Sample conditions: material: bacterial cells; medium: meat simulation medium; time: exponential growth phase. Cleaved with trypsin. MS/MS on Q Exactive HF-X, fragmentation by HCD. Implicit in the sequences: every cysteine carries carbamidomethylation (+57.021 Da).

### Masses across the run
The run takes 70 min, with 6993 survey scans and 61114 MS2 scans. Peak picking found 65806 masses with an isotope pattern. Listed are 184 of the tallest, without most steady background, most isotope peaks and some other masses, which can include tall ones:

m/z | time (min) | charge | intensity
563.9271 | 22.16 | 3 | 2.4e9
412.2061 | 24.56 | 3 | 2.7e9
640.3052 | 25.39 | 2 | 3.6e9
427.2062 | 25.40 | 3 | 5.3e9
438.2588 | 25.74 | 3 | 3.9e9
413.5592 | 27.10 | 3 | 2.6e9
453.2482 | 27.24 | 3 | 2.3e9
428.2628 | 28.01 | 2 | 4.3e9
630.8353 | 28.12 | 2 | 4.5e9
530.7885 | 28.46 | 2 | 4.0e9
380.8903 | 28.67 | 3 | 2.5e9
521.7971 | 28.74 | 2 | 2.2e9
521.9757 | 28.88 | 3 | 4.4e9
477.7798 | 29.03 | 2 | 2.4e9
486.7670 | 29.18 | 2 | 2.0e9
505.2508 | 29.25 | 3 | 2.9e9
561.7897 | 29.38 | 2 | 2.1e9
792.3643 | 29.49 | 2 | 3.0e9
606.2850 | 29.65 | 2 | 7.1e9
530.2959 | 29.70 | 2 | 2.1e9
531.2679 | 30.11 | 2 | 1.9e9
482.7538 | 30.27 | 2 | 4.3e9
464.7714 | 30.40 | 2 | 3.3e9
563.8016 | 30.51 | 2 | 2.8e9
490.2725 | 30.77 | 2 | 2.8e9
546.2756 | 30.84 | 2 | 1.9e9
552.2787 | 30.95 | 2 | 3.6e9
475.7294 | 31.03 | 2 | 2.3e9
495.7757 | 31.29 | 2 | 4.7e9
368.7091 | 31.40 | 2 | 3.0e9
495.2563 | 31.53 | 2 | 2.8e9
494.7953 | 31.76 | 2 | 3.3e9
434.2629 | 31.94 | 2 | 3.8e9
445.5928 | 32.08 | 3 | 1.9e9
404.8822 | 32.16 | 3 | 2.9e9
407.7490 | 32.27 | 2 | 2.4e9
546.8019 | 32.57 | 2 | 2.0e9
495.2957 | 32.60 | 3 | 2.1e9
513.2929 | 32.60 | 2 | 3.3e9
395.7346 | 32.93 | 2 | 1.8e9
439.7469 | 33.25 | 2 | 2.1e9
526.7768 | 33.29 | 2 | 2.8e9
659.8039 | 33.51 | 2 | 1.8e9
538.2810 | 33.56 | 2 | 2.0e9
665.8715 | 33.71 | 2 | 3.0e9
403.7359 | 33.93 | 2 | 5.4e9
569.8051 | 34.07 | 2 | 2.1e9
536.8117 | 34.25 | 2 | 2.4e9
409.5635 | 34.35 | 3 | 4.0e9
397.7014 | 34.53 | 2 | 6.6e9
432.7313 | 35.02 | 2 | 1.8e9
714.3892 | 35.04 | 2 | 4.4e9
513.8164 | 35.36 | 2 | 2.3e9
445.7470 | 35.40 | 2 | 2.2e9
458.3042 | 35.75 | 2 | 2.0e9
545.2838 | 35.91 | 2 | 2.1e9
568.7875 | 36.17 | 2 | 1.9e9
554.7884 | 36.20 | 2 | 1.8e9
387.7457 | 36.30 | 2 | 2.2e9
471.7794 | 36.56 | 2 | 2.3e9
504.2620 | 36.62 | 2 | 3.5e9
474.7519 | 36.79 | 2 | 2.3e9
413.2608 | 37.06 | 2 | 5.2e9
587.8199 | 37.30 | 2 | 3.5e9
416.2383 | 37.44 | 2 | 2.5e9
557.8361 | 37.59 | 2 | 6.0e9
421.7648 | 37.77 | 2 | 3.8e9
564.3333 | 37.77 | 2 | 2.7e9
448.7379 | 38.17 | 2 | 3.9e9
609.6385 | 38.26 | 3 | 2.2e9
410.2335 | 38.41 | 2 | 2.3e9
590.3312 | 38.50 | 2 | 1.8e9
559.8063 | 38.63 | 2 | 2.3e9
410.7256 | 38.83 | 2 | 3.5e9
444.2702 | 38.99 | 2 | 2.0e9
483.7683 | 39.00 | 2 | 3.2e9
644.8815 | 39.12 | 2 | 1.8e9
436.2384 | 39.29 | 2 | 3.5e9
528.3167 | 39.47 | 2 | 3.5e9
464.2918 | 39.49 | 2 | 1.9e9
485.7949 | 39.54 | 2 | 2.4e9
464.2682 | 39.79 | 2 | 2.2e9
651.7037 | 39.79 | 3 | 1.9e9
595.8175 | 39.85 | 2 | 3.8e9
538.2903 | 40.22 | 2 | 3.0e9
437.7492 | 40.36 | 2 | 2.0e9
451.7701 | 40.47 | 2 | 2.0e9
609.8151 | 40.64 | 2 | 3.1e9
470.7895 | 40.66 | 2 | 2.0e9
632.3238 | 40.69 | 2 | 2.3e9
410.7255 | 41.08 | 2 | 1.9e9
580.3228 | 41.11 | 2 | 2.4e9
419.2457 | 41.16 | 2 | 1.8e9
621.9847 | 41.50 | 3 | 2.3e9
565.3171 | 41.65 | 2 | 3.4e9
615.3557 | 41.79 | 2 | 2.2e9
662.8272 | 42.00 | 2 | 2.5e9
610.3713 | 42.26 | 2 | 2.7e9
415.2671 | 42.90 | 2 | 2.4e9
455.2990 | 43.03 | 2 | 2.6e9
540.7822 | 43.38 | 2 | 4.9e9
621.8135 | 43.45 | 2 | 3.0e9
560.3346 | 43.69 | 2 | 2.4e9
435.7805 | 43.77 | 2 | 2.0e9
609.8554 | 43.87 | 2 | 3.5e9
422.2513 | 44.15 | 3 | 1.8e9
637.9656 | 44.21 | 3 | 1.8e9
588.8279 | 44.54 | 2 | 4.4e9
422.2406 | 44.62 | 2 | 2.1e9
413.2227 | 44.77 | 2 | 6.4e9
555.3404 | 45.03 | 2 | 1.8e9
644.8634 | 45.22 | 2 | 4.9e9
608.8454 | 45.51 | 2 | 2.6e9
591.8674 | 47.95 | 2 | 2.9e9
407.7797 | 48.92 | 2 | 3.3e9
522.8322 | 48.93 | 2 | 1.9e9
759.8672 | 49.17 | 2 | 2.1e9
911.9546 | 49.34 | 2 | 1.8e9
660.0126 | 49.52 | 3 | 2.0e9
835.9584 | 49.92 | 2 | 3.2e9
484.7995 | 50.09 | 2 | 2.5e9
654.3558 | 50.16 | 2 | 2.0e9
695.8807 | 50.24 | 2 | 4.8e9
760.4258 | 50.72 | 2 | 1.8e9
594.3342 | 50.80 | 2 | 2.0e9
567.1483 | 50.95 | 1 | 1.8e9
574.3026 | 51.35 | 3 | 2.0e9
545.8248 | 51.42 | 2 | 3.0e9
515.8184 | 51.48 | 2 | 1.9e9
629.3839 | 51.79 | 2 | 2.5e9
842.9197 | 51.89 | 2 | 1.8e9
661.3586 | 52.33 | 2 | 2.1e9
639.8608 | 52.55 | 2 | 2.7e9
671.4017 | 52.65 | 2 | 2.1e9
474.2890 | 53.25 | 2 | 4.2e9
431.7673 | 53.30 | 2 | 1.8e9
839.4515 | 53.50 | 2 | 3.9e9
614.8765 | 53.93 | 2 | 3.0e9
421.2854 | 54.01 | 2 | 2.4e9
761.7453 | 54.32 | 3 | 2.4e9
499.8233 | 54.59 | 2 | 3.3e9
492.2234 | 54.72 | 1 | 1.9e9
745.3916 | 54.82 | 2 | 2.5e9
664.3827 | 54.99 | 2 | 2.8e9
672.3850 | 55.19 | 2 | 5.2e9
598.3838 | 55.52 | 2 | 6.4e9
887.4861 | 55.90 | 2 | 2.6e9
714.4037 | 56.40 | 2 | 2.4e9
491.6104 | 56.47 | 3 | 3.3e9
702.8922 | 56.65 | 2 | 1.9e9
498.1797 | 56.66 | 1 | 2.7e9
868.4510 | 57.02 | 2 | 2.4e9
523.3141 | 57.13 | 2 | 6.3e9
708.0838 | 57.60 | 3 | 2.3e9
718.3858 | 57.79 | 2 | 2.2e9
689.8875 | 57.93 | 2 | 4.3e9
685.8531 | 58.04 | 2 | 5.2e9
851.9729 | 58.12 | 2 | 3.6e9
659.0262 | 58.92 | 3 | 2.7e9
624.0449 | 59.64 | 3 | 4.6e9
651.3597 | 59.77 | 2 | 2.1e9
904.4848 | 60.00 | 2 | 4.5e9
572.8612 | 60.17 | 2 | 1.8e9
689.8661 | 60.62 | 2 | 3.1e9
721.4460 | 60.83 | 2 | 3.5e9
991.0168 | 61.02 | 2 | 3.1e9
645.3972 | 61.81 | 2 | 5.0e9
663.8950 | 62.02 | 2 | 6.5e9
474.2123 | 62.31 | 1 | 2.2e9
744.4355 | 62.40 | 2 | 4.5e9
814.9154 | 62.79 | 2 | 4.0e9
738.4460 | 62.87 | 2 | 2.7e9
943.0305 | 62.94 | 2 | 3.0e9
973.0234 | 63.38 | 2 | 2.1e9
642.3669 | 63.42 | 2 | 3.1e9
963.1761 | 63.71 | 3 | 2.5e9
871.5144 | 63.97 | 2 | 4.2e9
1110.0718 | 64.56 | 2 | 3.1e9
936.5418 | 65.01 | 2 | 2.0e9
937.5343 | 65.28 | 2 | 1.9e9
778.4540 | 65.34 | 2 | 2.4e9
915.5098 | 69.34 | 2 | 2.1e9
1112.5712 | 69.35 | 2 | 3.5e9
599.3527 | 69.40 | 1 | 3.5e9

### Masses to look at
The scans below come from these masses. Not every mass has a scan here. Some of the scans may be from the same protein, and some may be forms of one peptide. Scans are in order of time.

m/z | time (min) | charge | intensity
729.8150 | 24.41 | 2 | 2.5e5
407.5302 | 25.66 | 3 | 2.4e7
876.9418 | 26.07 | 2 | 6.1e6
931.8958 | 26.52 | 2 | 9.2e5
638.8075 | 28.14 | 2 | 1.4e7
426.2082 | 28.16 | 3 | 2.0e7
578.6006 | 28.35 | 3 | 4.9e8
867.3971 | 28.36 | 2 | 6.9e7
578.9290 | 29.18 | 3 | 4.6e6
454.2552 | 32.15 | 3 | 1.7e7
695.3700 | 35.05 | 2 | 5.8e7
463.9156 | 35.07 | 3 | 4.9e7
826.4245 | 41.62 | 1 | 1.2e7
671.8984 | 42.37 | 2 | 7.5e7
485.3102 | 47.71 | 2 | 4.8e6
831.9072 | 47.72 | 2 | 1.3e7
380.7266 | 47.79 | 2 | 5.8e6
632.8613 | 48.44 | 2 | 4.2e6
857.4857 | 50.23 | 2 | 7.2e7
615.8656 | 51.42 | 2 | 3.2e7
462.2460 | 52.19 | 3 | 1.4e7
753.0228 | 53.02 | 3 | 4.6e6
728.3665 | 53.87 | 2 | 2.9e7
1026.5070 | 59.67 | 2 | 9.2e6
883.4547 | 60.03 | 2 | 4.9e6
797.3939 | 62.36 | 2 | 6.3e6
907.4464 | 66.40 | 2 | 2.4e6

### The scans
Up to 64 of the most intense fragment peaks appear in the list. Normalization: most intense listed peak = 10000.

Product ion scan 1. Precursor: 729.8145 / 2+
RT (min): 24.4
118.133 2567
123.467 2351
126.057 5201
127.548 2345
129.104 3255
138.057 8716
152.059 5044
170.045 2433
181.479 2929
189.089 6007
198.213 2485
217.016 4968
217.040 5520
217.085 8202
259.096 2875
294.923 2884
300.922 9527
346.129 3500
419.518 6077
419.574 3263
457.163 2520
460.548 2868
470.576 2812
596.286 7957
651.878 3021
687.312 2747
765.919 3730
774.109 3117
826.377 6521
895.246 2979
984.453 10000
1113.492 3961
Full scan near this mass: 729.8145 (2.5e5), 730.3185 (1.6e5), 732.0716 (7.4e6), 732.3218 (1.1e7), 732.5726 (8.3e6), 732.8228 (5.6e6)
Peptide call: SEEEGTTEGNYSR, probable
Peak identities:
ion	m/z
y9	984.45
b2	217.09
y5	596.29
y7	826.38
a2	189.09
y10	1113.49
b3	346.13
b4-H2O	457.16

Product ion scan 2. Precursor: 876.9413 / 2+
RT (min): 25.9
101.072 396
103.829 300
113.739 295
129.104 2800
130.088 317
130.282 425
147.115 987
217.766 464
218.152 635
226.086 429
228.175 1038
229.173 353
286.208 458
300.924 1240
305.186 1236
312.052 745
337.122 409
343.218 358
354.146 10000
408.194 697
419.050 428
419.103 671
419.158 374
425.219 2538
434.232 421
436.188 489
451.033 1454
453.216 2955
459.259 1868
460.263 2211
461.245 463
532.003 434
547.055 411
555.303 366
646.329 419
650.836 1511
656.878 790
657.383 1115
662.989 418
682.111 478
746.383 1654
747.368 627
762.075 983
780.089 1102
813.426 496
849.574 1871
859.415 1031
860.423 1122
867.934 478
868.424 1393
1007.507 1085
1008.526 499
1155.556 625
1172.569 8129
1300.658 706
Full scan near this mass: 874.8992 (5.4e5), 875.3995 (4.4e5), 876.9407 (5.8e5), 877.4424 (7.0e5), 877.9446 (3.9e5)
Peptide call: [Gln->pyro-Glu]-QNQVKPSQNPTNESAK, confident
Peak identities:
ion	m/z
b3	354.15
y11	1172.57
b4	453.22
y1-H2O	129.10
a4	425.22
y7	746.38
y12 2+	650.84
parent-NH3 2+	868.42
y3	305.19
y8	860.42
b9	1007.51
VK internal	228.18
y1	147.12
y12	1300.66
y2	218.15
y11-NH3	1155.56
b4-NH3	436.19
parent-H2O 2+	867.93
b2	226.09
y4	434.23
b3-NH3	337.12
imm(Q)	101.07
y1-NH3	130.09

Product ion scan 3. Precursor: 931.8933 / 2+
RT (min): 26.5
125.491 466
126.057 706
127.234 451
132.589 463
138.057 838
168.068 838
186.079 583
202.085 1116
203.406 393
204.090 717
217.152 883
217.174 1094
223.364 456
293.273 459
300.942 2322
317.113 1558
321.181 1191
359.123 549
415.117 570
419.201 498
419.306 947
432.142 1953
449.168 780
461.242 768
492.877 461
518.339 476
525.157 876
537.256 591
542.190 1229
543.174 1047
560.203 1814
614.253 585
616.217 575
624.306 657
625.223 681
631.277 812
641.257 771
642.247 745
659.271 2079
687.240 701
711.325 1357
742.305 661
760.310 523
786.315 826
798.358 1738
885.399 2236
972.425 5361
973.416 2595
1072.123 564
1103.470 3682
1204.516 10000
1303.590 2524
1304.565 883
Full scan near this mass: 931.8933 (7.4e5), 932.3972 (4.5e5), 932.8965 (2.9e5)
Peptide call: SNDDQVTMSSSSSSESSK, confident
Peak identities:
ion	m/z
y12	1204.52
y10	972.43
y11	1103.47
y13	1303.59
y9	885.40
b6	659.27
b4	432.14
b5	560.20
y8	798.36
b3	317.11
y7	711.33
b5-H2O	542.19
y3	321.18
b2	202.09
b5-NH3	543.17
a6	631.28
b6-H2O	641.26
b6-NH3	642.25
b7-H2O	742.31
y5	537.26
b4-NH3	415.12
DDQ internal	359.12
VTMS internal	419.20

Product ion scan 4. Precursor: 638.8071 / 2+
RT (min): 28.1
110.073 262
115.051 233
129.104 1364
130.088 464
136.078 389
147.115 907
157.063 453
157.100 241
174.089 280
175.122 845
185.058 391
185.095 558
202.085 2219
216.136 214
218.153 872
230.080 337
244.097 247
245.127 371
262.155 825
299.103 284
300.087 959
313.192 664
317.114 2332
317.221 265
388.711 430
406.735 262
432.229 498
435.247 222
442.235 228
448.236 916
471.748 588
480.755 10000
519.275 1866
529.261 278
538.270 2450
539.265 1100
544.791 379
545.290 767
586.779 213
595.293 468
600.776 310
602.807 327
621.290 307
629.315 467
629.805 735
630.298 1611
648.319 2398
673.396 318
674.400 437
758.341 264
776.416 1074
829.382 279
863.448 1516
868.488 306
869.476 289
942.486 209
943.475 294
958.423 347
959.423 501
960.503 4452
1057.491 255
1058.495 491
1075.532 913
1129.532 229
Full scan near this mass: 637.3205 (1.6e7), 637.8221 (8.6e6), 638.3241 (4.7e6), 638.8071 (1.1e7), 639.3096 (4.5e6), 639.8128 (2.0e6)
Peptide call: SNDPSKEAWSR, confident
Peak identities:
ion	m/z
y8 2+	480.76
y8	960.50
y9 2+	538.27
y5	648.32
b3	317.11
b2	202.09
y4	519.28
parent-NH3 2+	630.30
y7	863.45
y6	776.42
b3-NH3	300.09
y3	448.24
y9	1075.53
y1	175.12
y2	262.16
parent-H2O 2+	629.81
PSK internal	313.19
y8-H2O 2+	471.75
PS internal	185.10
y7 2+	432.23
y10 2+	595.29
y6 2+	388.71
b2-NH3	185.06
y2-NH3	245.13
ND internal	230.08
y8-NH3	943.48
b3-H2O	299.10
a2	174.09
b8	829.38
y9-H2O 2+	529.26
b7	758.34
PS-CO internal	157.10
PSKE internal	442.24
SK internal	216.14
y10-NH3 2+	586.78
y8-H2O	942.49

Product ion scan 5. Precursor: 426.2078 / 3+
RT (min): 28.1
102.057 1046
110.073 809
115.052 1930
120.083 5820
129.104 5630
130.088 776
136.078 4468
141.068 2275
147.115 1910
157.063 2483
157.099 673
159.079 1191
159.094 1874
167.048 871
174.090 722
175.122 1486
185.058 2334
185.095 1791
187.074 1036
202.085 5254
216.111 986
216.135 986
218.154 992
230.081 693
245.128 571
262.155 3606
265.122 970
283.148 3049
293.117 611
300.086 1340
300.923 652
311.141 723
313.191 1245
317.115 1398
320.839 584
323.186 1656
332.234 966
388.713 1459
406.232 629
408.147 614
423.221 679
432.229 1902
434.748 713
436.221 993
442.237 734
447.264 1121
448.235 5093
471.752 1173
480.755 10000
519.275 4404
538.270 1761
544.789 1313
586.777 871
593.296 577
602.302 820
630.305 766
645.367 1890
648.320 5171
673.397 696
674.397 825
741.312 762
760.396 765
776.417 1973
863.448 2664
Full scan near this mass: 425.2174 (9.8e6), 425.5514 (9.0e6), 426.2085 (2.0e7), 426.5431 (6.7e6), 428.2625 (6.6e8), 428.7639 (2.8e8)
The same neutral mass as scan 4, at another charge and at about the same time. Recurring here: that scan's y4, y5, y6, y6 2+, y7, y7 2+, y8 2+ and y9 2+.
Peptide call: SNDPSKEAWSR, confident
Peak identities:
ion	m/z
y8 2+	480.76
b2	202.09
y5	648.32
y3	448.24
y4	519.28
y2	262.16
y7	863.45
b2-NH3	185.06
y6	776.42
y7 2+	432.23
imm(W)	159.09
PS internal	185.10
y9 2+	538.27
y1	175.12
y6 2+	388.71
b3	317.12
b3-NH3	300.09
PSK internal	313.19
y8-H2O 2+	471.75
imm(E)	102.06
y3-NH3 2+	216.11
y10-NH3 2+	586.78
y5-H2O	630.31
b7-NH3	741.31
PSKE internal	442.24
a2	174.09
ND internal	230.08
y7-H2O 2+	423.22
PS-CO internal	157.10
y8 3+	320.84
y2-NH3	245.13

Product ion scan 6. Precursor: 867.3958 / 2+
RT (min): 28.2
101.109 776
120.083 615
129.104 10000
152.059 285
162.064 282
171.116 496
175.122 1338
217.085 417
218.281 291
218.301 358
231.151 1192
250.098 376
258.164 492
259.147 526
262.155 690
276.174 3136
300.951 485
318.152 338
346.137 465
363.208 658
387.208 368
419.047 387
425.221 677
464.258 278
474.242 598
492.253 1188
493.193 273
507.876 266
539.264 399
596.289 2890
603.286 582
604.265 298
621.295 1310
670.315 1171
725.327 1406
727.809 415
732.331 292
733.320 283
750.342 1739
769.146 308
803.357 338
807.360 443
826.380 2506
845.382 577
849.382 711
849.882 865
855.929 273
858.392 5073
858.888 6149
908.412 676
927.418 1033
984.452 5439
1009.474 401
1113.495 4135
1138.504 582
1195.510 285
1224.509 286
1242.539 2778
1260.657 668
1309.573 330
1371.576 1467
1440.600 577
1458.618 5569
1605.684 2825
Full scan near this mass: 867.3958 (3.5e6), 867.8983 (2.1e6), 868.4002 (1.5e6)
Against scan 1, the neutral mass is about 275.16 Da heavier. The peaks in common include scan 1's y5, y7, y9 and y10. Moved by the same mass: that scan's b2 to 492.25 (b4 here), b3 to 621.30 (b5 here).
Peptide call: KFSEEEGTTEGNYSR, confident
Peak identities:
ion	m/z
parent-NH3 2+	858.89
y13	1458.62
y9	984.45
parent-H2O 2+	858.39
y10	1113.50
b2	276.17
y5	596.29
y14	1605.68
y11	1242.54
y7	826.38
b6	750.34
y12	1371.58
y6	725.33
y1	175.12
b5	621.30
b4	492.25
a1	101.11
y2	262.16
y3	425.22
b8	908.41
b3	363.21
imm(F)	120.08
b4-H2O	474.24
b10	1138.50
b5-H2O	603.29
y13-H2O	1440.60
b2-NH3	259.15
b2-H2O	258.16
b7	807.36
SE internal	217.09
b13-H2O 2+	727.81
y4	539.26
b12	1309.57
b5-NH3	604.27
b6-H2O	732.33
b6-NH3	733.32
a4	464.26

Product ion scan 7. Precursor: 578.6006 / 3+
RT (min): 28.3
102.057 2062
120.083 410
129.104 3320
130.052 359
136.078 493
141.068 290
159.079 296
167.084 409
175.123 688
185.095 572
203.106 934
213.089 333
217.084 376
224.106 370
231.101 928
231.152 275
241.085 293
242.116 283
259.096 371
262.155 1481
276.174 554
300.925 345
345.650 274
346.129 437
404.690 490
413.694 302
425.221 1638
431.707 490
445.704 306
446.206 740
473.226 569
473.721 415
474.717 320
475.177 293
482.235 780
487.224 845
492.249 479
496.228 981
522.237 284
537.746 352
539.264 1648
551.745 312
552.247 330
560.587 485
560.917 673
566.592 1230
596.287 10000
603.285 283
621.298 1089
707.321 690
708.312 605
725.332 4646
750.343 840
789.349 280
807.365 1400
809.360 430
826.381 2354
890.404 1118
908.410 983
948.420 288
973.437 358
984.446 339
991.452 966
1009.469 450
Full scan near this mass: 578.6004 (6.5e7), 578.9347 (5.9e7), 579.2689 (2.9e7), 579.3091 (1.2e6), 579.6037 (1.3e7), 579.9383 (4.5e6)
The same neutral mass as scan 6, at another charge and at about the same time. The peaks in common include that scan's y1, y2, y3, y4, y5, y6, y7 and y9.
Peptide call: KFSEEEGTTEGNYSR, confident
Peak identities:
ion	m/z
y5	596.29
y6	725.33
y7	826.38
imm(E)	102.06
y4	539.26
y3	425.22
y2	262.16
b7	807.37
b8-H2O	890.40
b5	621.30
b8	908.41
b9-H2O 2+	496.23
b9-H2O	991.45
TT internal	203.11
TE internal	231.10
b6	750.34
y6-H2O	707.32
y1	175.12
y6-NH3	708.31
TT-H2O internal	185.10
b2	276.17
imm(Y)	136.08
y7-H2O 2+	404.69
b4	492.25
b9	1009.47
SEE internal	346.13
y7-NH3	809.36
imm(F)	120.08
SE internal	217.08
EE internal	259.10
y9	984.45
TE-H2O internal	213.09
b8-H2O 2+	445.70
y7 2+	413.69
GT internal	159.08
EE-H2O internal	241.09
SEEE internal	475.18
GT-H2O internal	141.07
y4-NH3	522.24
b5-H2O	603.29
b7-H2O	789.35

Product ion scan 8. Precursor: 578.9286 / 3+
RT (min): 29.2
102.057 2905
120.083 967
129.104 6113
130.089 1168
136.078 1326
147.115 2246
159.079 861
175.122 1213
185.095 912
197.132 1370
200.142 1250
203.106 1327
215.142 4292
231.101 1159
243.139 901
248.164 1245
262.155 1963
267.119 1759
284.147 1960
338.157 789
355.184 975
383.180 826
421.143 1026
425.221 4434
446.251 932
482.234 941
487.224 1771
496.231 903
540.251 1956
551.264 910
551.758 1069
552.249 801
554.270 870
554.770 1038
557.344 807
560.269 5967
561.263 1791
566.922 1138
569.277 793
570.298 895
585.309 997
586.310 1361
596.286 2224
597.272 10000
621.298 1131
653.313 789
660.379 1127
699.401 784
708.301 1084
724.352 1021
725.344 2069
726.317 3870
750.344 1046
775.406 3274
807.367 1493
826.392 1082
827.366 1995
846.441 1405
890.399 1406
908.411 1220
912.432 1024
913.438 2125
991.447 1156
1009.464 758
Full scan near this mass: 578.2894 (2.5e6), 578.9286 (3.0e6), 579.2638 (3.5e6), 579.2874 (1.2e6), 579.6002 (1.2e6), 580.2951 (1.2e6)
Against scan 7, this peptide measures about 0.98 Da heavier. Recurring here: that scan's b5, b6, b7, b8, b9, y1, y2 and y3. Moved by the same mass: scan 7's y4 to 540.25, y5 to 597.27, y6 to 726.32, y7 to 827.37.
Peptide call: KFSEEEGTTEGN[Deamidated]YSR, confident
Peak identities:
ion	m/z
y5	597.27
y3	425.22
y6	726.32
imm(E)	102.06
y7	827.37
y2	262.16
y4	540.25
b7	807.37
b8-H2O	890.40
imm(Y)	136.08
b8	908.41
y1	175.12
b9-H2O	991.45
b5	621.30
y6-H2O	708.30
b6	750.34
imm(F)	120.08
b9-H2O 2+	496.23
b9	1009.46

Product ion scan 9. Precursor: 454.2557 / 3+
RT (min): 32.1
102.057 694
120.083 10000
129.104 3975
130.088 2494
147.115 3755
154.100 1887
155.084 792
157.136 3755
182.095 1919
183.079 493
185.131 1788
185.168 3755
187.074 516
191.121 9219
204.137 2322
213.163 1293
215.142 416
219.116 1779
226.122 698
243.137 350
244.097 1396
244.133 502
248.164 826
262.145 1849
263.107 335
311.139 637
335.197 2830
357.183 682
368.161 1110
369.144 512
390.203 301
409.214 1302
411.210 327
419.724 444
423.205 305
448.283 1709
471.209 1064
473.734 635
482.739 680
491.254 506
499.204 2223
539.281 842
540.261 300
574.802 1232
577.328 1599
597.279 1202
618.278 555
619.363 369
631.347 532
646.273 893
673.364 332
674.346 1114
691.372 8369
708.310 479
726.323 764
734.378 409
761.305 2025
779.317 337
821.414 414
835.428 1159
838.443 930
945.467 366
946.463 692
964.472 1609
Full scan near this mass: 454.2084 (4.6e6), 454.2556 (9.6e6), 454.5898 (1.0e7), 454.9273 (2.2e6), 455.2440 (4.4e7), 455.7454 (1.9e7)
Peptide call: VLAIETDKTADGK, confident
Peak identities:
ion	m/z
y1-H2O	129.10
y1	147.12
a2	185.17
y1-NH3	130.09
y2	204.14
y9	964.47
ADG internal	244.10
y8-H2O 2+	409.21
b2	213.16
y11 2+	574.80
y8	835.43
y10 2+	539.28
imm(E)	102.06
y9-H2O	946.46
y9 2+	482.74
y9-H2O 2+	473.73
y12 2+	631.35
y5	491.25
y7	734.38
y4	390.20
Likely interfering peptide: AFNEISTK (2+, m/z 455.24): b2 219.12, y2 248.16, y3 335.20, y4 448.28, y5 577.33, y6 691.37, y7 838.44

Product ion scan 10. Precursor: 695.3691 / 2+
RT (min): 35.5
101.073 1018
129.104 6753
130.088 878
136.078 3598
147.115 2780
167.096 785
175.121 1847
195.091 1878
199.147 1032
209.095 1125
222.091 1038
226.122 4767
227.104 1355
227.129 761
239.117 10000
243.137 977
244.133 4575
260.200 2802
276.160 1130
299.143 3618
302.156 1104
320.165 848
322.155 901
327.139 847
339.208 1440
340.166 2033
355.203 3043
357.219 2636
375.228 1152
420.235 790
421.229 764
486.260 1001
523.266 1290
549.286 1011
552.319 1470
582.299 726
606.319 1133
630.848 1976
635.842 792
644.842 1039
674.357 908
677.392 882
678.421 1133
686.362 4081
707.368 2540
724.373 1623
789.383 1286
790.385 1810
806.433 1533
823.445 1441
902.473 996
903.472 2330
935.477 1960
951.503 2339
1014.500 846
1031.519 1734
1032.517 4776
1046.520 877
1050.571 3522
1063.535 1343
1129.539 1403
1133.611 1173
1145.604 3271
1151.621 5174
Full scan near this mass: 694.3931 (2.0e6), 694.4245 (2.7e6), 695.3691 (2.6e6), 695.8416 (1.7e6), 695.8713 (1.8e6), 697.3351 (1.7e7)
Peptide call: THTVQVGDTLYR, confident
Peak identities:
ion	m/z
b2	239.12
y10	1151.62
parent-H2O 2+	686.36
imm(Y)	136.08
y9	1050.57
y8	951.50
b3	340.17
y1	175.12
y6	724.37
y4	552.32
y7	823.45
y10-H2O	1133.61
y11 2+	644.84
imm(Q)	101.07
b5-H2O	549.29
b3-H2O	322.16
y11-H2O 2+	635.84
b4-H2O	421.23
Likely interfering peptide: YYQEVTGDSLSK (2+, m/z 695.34): y1 147.12, b2 327.14, y6 606.32, y7 707.37, y8 806.43, y9 935.48, y10 1063.54

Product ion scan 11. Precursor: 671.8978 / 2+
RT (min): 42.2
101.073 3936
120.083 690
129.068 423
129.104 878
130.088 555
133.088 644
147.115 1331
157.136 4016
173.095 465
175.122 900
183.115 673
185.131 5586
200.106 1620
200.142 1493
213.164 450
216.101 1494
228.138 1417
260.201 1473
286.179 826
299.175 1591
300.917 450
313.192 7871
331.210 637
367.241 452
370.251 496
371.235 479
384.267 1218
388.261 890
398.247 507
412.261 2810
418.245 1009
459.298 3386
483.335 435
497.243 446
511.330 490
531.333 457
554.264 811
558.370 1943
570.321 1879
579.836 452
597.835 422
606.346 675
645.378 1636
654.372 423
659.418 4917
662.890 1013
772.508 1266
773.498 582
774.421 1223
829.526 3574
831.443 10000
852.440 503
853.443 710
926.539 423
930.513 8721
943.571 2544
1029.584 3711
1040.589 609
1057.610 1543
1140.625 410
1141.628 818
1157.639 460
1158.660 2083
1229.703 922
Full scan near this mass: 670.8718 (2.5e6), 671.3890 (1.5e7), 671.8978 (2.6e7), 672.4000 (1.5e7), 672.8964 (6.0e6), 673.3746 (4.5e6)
Peptide call: IATNNGLTVAQLK, confident
Peak identities:
ion	m/z
AQL internal	313.19
b2	185.13
y6	659.42
a2	157.14
imm(Q)	101.07
y8	829.53
y4	459.30
VAQL internal	412.26
y9	943.57
y11	1158.66
y5	558.37
AQ internal	200.11
VAQ internal	299.18
y10	1057.61
TN internal	216.10
y2	260.20
y1	147.12
y7	772.51
parent-H2O 2+	662.89
y12	1229.70
y3	388.26
y1-H2O	129.10
b3	286.18
y11-NH3	1141.63
b6-NH3	554.26
y12-H2O 2+	606.35
y10-NH3	1040.59
y1-NH3	130.09
y3-H2O	370.25
y3-NH3	371.24
AT internal	173.10
y11 2+	579.84
b5-NH3	497.24
y9-NH3	926.54

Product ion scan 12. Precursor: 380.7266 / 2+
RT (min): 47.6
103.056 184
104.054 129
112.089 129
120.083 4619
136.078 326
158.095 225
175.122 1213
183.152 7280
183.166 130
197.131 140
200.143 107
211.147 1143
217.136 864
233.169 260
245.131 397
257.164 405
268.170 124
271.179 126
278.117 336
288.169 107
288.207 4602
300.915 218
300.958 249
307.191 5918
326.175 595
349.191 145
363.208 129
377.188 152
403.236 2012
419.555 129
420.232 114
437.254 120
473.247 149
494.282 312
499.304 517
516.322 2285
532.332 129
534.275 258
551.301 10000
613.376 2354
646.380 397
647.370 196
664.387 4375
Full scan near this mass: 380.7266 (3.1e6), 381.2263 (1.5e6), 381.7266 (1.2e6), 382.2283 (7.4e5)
Peptide call: no reliable match

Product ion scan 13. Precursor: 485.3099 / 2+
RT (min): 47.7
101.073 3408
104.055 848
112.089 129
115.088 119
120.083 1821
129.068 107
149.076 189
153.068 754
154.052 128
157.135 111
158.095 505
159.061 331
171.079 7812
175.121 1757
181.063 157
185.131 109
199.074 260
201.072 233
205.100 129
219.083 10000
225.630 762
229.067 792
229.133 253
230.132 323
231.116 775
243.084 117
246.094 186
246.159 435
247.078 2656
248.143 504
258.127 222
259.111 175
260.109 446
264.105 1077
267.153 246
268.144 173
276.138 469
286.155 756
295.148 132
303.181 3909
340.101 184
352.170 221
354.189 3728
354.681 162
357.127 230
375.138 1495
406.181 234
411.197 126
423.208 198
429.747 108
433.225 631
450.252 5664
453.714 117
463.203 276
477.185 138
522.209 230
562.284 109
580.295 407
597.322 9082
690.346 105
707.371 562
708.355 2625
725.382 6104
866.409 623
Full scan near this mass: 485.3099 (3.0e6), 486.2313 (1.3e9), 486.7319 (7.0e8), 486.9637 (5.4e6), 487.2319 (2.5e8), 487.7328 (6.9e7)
Peptide call: LALVLSEPK, possible
Peak identities:
ion	m/z
a2	157.14
b2	185.13

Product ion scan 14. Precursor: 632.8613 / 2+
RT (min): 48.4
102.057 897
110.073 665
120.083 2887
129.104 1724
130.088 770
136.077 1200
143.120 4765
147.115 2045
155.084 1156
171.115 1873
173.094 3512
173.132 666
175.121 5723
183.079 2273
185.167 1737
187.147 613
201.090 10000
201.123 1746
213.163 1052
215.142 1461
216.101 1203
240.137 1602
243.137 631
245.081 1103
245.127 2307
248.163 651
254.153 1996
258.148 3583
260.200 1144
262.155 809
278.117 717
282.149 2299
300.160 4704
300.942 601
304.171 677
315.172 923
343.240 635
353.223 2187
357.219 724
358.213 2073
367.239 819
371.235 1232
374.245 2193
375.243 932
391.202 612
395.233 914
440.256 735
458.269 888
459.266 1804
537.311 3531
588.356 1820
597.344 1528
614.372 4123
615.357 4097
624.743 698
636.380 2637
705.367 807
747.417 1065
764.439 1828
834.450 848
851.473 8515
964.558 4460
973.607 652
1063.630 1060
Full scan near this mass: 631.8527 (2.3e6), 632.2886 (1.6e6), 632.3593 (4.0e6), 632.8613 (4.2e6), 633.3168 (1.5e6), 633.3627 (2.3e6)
Peptide call: EAVLSQVYNLK isolated at M+1, confident
Peak identities:
ion	m/z
b2	201.09
y7	851.47
AV-CO internal	143.12
b3	300.16
y8	964.56
y4	537.31
a2	173.09
y5	636.38
b3-H2O	282.15
b2-H2O	183.08
y3	374.25
y1	147.12
AV internal	171.12
y6	764.44
VL-CO internal	185.17
y1-H2O	129.10
AVLS internal	371.24
SQ internal	216.10
imm(Y)	136.08
y2	260.20
y6-NH3	747.42
y9	1063.63
VL internal	213.16
SQV internal	315.17
b4-H2O	395.23
a1	102.06
y7-NH3	834.45
y1-NH3	130.09
y3-NH3	357.22
YN internal	278.12
QVY internal	391.20

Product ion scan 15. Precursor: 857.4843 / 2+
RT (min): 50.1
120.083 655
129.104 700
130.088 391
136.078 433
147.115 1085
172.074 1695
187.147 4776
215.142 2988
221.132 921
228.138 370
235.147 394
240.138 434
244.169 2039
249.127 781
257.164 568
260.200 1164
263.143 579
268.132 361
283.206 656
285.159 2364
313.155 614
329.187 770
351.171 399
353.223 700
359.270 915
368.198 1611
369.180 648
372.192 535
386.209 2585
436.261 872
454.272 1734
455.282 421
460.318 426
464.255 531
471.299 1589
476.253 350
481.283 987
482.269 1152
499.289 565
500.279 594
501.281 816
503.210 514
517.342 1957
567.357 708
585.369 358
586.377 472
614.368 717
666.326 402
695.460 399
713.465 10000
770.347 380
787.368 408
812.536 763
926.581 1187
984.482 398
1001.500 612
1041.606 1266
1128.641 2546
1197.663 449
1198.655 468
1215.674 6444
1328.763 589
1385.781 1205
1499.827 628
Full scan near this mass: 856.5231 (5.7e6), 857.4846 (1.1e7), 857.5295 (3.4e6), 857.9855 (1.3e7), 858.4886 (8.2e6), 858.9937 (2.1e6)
Peptide call: TLNGLSSDNVPVGTVLK, confident
Peak identities:
ion	m/z
y7	713.47
y12	1215.67
a2	187.15
b2	215.14
b4	386.21
y11	1128.64
LNG internal	285.16
y5	517.34
PVGTV internal	454.27
NG internal	172.07
b4-H2O	368.20
a5	471.30
y10	1041.61
y14	1385.78
y9	926.58
y2	260.20
b5-NH3	482.27
y1	147.12
b5-H2O	481.28
y3	359.27
b3	329.19
y8	812.54
PVGTVL internal	567.36
VPVG internal	353.22
y1-H2O	129.10
b4-NH3	369.18
y15	1499.83
b10	1001.50
y13	1328.76
b5	499.29
NGLS internal	372.19
y12-NH3	1198.66
y12-H2O	1197.66
y4	460.32
y9-NH3 2+	455.28
y7-H2O	695.46
b10-NH3	984.48
y1-NH3	130.09
LN internal	228.14

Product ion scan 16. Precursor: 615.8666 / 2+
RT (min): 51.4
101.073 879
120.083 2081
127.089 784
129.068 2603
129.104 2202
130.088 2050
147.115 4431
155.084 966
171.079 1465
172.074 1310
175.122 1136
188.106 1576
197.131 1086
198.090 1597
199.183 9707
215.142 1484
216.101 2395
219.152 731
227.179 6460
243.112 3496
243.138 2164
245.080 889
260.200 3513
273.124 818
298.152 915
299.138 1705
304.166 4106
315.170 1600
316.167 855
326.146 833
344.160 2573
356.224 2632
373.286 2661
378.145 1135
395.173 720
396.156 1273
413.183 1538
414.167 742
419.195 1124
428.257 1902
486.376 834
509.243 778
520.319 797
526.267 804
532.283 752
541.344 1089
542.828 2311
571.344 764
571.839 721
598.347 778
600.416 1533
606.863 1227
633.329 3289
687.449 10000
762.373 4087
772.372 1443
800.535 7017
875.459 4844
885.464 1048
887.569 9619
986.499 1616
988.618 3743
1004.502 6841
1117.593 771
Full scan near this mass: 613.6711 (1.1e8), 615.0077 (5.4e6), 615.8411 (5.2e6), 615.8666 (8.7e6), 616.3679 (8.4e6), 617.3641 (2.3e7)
Peptide call: AGNTSISNLLLK, confident
Peak identities:
ion	m/z
y6	687.45
y8	887.57
y7	800.54
y1	147.12
y9	988.62
y2	260.20
b3	243.11
y3	373.29
b2	129.07
b4	344.16
NT internal	216.10
y10-H2O 2+	542.83
y1-H2O	129.10
y1-NH3	130.09
ISNL internal	428.26
ISN internal	315.17
NT-H2O internal	198.09
NT-CO internal	188.11
b5-H2O	413.18
y5	600.42
GN internal	172.07
parent-H2O 2+	606.86
a2	101.07
a4	316.17
y4	486.38
b4-H2O	326.15
GNT internal	273.12
b6-H2O	526.27
y11-H2O 2+	571.34
b5-NH3	414.17
Likely interfering peptide: LLELETLDER (2+, m/z 615.84): y1 175.12, b2 227.18, y2 304.17, b3 356.22, y3 419.20, y4 532.28, y5 633.33, y6 762.37, y7 875.46, y8 1004.50, y9 1117.59

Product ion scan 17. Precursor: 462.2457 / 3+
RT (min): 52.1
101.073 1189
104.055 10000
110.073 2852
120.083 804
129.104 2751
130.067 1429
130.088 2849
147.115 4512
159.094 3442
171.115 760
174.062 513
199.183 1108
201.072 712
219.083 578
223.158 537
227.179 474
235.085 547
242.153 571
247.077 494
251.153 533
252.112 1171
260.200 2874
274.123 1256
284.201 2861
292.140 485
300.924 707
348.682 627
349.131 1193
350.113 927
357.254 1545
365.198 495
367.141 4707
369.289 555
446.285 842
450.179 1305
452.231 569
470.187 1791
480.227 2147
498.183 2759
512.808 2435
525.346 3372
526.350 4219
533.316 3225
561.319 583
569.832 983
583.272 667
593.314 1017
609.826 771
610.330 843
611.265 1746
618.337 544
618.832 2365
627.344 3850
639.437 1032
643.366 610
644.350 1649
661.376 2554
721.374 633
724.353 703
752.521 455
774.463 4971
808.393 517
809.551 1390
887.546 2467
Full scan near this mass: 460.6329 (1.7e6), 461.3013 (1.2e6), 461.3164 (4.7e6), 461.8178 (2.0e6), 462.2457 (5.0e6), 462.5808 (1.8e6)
Peptide call: MDNHILQSWLK, confident
Peak identities:
ion	m/z
imm(M)	104.06
y6	774.46
DNH internal	367.14
y1	147.12
y10 2+	627.34
imm(W)	159.09
y4	533.32
y2	260.20
imm(H)	110.07
y1-NH3	130.09
b4	498.18
y1-H2O	129.10
y5	661.38
y7	887.55
y8 2+	512.81
y10-NH3 2+	618.83
DNHI internal	480.23
a4	470.19
b5	611.27
y5-NH3	644.35
SW internal	274.12
imm(Q)	101.07
NH internal	252.11
IL-CO internal	199.18
y9 2+	569.83
y3	446.29
b6	724.35
a5	583.27
y5-H2O	643.37
y9-NH3 2+	561.32
a2	219.08
LQ internal	242.15
y10-H2O 2+	618.34
HI-CO internal	223.16
HI internal	251.15
NHI internal	365.20
b2	247.08
IL internal	227.18

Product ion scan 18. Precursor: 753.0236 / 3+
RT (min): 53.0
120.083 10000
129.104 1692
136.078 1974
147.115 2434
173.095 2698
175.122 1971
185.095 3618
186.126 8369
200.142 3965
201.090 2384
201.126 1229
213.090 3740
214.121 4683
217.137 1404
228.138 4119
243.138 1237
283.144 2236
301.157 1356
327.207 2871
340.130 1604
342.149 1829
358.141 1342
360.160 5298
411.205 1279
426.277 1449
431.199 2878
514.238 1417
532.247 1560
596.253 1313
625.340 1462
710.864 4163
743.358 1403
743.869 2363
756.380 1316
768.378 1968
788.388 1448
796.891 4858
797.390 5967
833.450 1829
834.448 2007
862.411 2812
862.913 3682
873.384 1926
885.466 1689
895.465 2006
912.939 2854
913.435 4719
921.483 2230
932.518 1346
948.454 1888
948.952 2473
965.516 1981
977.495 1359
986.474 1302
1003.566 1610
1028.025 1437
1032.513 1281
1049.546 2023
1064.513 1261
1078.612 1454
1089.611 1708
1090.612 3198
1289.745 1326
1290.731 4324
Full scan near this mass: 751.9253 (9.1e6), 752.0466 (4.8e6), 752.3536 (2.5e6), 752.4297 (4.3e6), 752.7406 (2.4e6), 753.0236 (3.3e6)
Peptide call: unknown

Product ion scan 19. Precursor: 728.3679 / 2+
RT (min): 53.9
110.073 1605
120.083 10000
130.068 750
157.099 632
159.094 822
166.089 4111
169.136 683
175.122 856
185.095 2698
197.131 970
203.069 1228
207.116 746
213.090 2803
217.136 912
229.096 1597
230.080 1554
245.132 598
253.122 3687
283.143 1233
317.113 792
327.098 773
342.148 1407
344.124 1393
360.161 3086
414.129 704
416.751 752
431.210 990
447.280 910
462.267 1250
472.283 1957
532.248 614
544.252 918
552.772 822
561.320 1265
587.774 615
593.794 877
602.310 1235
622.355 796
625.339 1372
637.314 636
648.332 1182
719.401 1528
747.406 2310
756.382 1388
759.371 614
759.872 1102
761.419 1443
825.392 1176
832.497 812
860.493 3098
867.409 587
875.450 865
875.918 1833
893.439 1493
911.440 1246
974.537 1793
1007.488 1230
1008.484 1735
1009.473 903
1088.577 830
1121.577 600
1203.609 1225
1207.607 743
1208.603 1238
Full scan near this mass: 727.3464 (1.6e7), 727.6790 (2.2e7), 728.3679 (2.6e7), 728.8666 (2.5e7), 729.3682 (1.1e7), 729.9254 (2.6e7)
Peptide call: VPLHNWLNNDSF, confident
Peak identities:
ion	m/z
imm(F)	120.08
y1	166.09
y2	253.12
b7	860.49
b6	747.41
b8	974.54
imm(H)	110.07
PLHNWL internal	761.42
NND internal	344.12
b5	561.32
b10 2+	602.31
b10	1203.61
PLHNW internal	648.33
b2	197.13
b4	447.28
b10-NH3 2+	593.79
b9	1088.58
imm(W)	159.09
a7	832.50
NDS internal	317.11
a2	169.14
b11-NH3 2+	637.31

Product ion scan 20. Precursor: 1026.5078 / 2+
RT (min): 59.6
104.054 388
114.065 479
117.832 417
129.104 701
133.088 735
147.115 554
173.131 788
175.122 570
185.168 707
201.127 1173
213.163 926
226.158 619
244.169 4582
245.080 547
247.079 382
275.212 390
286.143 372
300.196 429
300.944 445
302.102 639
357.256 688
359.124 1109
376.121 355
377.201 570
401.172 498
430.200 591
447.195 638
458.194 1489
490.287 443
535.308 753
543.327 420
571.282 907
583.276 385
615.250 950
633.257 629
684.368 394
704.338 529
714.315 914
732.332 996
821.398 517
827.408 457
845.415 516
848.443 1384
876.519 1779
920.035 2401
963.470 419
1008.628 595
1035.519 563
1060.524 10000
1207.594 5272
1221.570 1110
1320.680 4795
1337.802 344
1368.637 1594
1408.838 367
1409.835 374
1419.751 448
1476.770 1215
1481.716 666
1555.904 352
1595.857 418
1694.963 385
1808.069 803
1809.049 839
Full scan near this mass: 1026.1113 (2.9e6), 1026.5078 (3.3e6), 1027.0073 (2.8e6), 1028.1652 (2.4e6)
Peptide call: SLMDEGVLFPDTQEIAMR, confident
Peak identities:
ion	m/z
y9	1060.52
y10	1207.59
y11	1320.68
y7	848.44
y13	1476.77
b2	201.13
b7	732.33
b6-H2O	615.25
VL internal	213.16
b7-H2O	714.32
a2	173.13
VL-CO internal	185.17
DEG internal	302.10
b4	447.20
b6	633.26
y3	377.20
y1	175.12
DE internal	245.08
a7	704.34
b8	845.42
DEGV internal	401.17
b8-H2O	827.41
y12	1419.75
y4	490.29
y8	963.47
imm(M)	104.05
MD internal	247.08
EGV internal	286.14
MDE internal	376.12

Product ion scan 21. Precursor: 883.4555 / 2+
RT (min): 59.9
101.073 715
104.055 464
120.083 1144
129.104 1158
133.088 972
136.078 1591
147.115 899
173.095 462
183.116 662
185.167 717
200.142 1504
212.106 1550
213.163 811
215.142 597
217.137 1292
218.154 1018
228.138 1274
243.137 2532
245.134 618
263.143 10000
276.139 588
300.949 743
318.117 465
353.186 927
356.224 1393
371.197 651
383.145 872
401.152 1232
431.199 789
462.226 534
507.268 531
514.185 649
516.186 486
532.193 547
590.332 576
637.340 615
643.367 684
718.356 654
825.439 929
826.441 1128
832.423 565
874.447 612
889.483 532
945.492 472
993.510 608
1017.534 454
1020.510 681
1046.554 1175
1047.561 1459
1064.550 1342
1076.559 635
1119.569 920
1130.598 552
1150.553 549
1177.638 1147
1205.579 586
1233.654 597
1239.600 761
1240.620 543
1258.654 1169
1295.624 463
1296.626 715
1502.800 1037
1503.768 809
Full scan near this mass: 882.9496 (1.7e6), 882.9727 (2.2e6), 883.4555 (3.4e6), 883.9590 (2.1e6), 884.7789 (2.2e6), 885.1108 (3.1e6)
Peptide call: TAMGEVLADIQNGTFAK, probable
Peak identities:
ion	m/z
y2-H2O	200.14
y10	1064.55
y1-H2O	129.10
y11	1177.64
imm(F)	120.08
y2	218.15
y1	147.12
imm(Q)	101.07
y6	637.34
parent-H2O 2+	874.45
y9	993.51
a3	276.14
imm(M)	104.06
b2	173.10

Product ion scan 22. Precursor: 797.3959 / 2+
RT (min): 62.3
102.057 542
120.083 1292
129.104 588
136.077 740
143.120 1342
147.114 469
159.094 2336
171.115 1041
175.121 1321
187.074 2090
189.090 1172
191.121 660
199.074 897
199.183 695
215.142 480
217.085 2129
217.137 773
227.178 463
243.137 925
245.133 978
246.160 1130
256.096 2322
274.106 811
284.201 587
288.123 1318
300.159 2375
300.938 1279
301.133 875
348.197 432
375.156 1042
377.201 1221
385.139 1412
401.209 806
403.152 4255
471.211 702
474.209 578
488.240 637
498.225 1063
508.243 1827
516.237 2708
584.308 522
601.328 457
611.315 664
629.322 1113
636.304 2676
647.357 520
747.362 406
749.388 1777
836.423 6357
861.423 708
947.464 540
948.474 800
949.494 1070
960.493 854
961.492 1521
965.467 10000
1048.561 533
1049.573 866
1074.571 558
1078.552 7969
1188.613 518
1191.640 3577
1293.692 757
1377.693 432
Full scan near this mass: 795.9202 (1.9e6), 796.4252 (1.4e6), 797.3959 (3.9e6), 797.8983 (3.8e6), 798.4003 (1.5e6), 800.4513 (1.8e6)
Peptide call: DTGELLESIQMMAR, confident
Peak identities:
ion	m/z
y8	965.47
y9	1078.55
y7	836.42
b4	403.15
y10	1191.64
b5	516.24
y5	636.30
GEL internal	300.16
b3-H2O	256.10
b2	217.09
GE internal	187.07
y4	508.24
y6	749.39
b4-H2O	385.14
y1	175.12
TGE internal	288.12
y3	377.20
a2	189.09
y2	246.16
b6	629.32
b5-H2O	498.23
a4	375.16
EL internal	243.14
b2-H2O	199.07
b3	274.11
TGEL internal	401.21
LL-CO internal	199.18
b6-H2O	611.32
a5	488.24
imm(E)	102.06
y8-H2O	947.46
EL-CO internal	215.14
LL internal	227.18
a6	601.33
y12	1377.69

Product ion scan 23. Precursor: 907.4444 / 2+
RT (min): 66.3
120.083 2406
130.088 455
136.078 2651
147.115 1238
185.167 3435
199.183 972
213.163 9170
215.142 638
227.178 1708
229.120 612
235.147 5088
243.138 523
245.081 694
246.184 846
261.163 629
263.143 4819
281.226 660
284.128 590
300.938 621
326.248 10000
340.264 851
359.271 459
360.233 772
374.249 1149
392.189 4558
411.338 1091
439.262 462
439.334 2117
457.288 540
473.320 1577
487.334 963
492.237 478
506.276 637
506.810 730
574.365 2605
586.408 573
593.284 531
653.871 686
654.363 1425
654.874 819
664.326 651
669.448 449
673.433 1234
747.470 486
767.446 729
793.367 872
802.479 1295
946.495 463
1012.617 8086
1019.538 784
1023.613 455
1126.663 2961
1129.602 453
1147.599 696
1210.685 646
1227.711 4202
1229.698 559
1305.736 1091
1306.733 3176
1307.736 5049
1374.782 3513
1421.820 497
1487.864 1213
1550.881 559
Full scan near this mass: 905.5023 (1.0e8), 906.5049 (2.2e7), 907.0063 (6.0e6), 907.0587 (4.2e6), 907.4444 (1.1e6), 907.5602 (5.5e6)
Peptide call: EDFFQQLLEATSEEK, probable
Peak identities:
ion	m/z
imm(F)	120.08
y1	147.12
y7	793.37
y9	1019.54
y10	1147.60
b2	245.08
y6	664.33
y5	593.28
y4	492.24
y1-NH3	130.09
Likely interfering peptide: VILLFTNPIEVSQIVK (2+, m/z 907.06): b2 213.16, y2 246.18, b3 326.25, y3 359.27, b4 439.33, y4 487.33, y5 574.37, b5 586.41, y6 673.43, y7 802.48, y9 1012.62, y10 1126.66, y11 1227.71, y12 1374.78, y13 1487.86

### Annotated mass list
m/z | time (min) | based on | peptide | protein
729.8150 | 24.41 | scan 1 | SEEEGTTEGNYSR | LysM domain-containing protein (A0A7Z8CXA0)
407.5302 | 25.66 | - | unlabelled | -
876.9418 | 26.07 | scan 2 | [Gln->pyro-Glu]-QNQVKPSQNPTNESAK | DNA replication protein DnaD (A0A2R8A0C7)
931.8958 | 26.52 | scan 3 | SNDDQVTMSSSSSSESSK | LysM domain-containing protein (A0A7Z8CXA0)
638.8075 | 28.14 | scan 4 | SNDPSKEAWSR | LysM domain-containing protein (A0A7Z8CXA0)
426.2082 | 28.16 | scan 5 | SNDPSKEAWSR | LysM domain-containing protein (A0A7Z8CXA0)
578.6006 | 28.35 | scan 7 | KFSEEEGTTEGNYSR | LysM domain-containing protein (A0A7Z8CXA0)
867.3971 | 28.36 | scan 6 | KFSEEEGTTEGNYSR | LysM domain-containing protein (A0A7Z8CXA0)
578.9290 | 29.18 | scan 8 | KFSEEEGTTEGN[Deamidated]YSR | LysM domain-containing protein (A0A7Z8CXA0)
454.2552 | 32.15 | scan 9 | VLAIETDKTADGK | DNA replication protein DnaD (A0A2R8A0C7)
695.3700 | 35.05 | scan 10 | THTVQVGDTLYR | LysM domain-containing protein (A0A7Z8CXA0)
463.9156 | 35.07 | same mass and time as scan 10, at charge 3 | THTVQVGDTLYR | LysM domain-containing protein (A0A7Z8CXA0)
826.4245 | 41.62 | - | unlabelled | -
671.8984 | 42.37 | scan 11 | IATNNGLTVAQLK | LysM domain-containing protein (A0A7Z8CXA0)
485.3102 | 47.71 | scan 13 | LALVLSEPK (uncertain) | PucR family transcriptional regulator (A0A2R8A082), if the peptide is right
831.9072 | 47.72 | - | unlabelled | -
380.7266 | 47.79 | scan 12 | unlabelled | -
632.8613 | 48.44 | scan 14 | EAVLSQVYNLK isolated at M+1 | DNA replication protein DnaD (A0A2R8A0C7)
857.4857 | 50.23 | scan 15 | TLNGLSSDNVPVGTVLK | LysM domain-containing protein (A0A7Z8CXA0)
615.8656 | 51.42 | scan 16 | AGNTSISNLLLK | DNA replication protein DnaD (A0A2R8A0C7)
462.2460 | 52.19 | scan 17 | MDNHILQSWLK | a variant or close relative of DNA replication protein DnaD (A0A2R8A0C7)
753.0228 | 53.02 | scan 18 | unlabelled | -
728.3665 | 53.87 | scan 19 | VPLHNWLNNDSF | DNA replication protein DnaD (A0A2R8A0C7)
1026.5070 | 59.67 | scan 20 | SLMDEGVLFPDTQEIAMR | DNA replication protein DnaD (A0A2R8A0C7)
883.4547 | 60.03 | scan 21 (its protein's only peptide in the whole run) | TAMGEVLADIQNGTFAK | ilvC (rests on one peptide)
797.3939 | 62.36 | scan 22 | DTGELLESIQMMAR | LacI family transcriptional regulator (A0A2R8A4C4)
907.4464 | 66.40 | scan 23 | EDFFQQLLEATSEEK | PucR family transcriptional regulator (A0A2R8A082)

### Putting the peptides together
- Scans 1, 3, 4, 5, 6, 7, 8, 10, 11 and 15: 7 peptides of LysM domain-containing protein (CKN69_10475, A0A7Z8CXA0). These scans cover residues 6-31, 77-94 and 154-195 of its 197 residues.
- Scans 2, 9, 14, 16, 17, 19 and 20: 7 peptides of DNA replication protein DnaD (CKN69_10385, A0A2R8A0C7) or of its close relatives.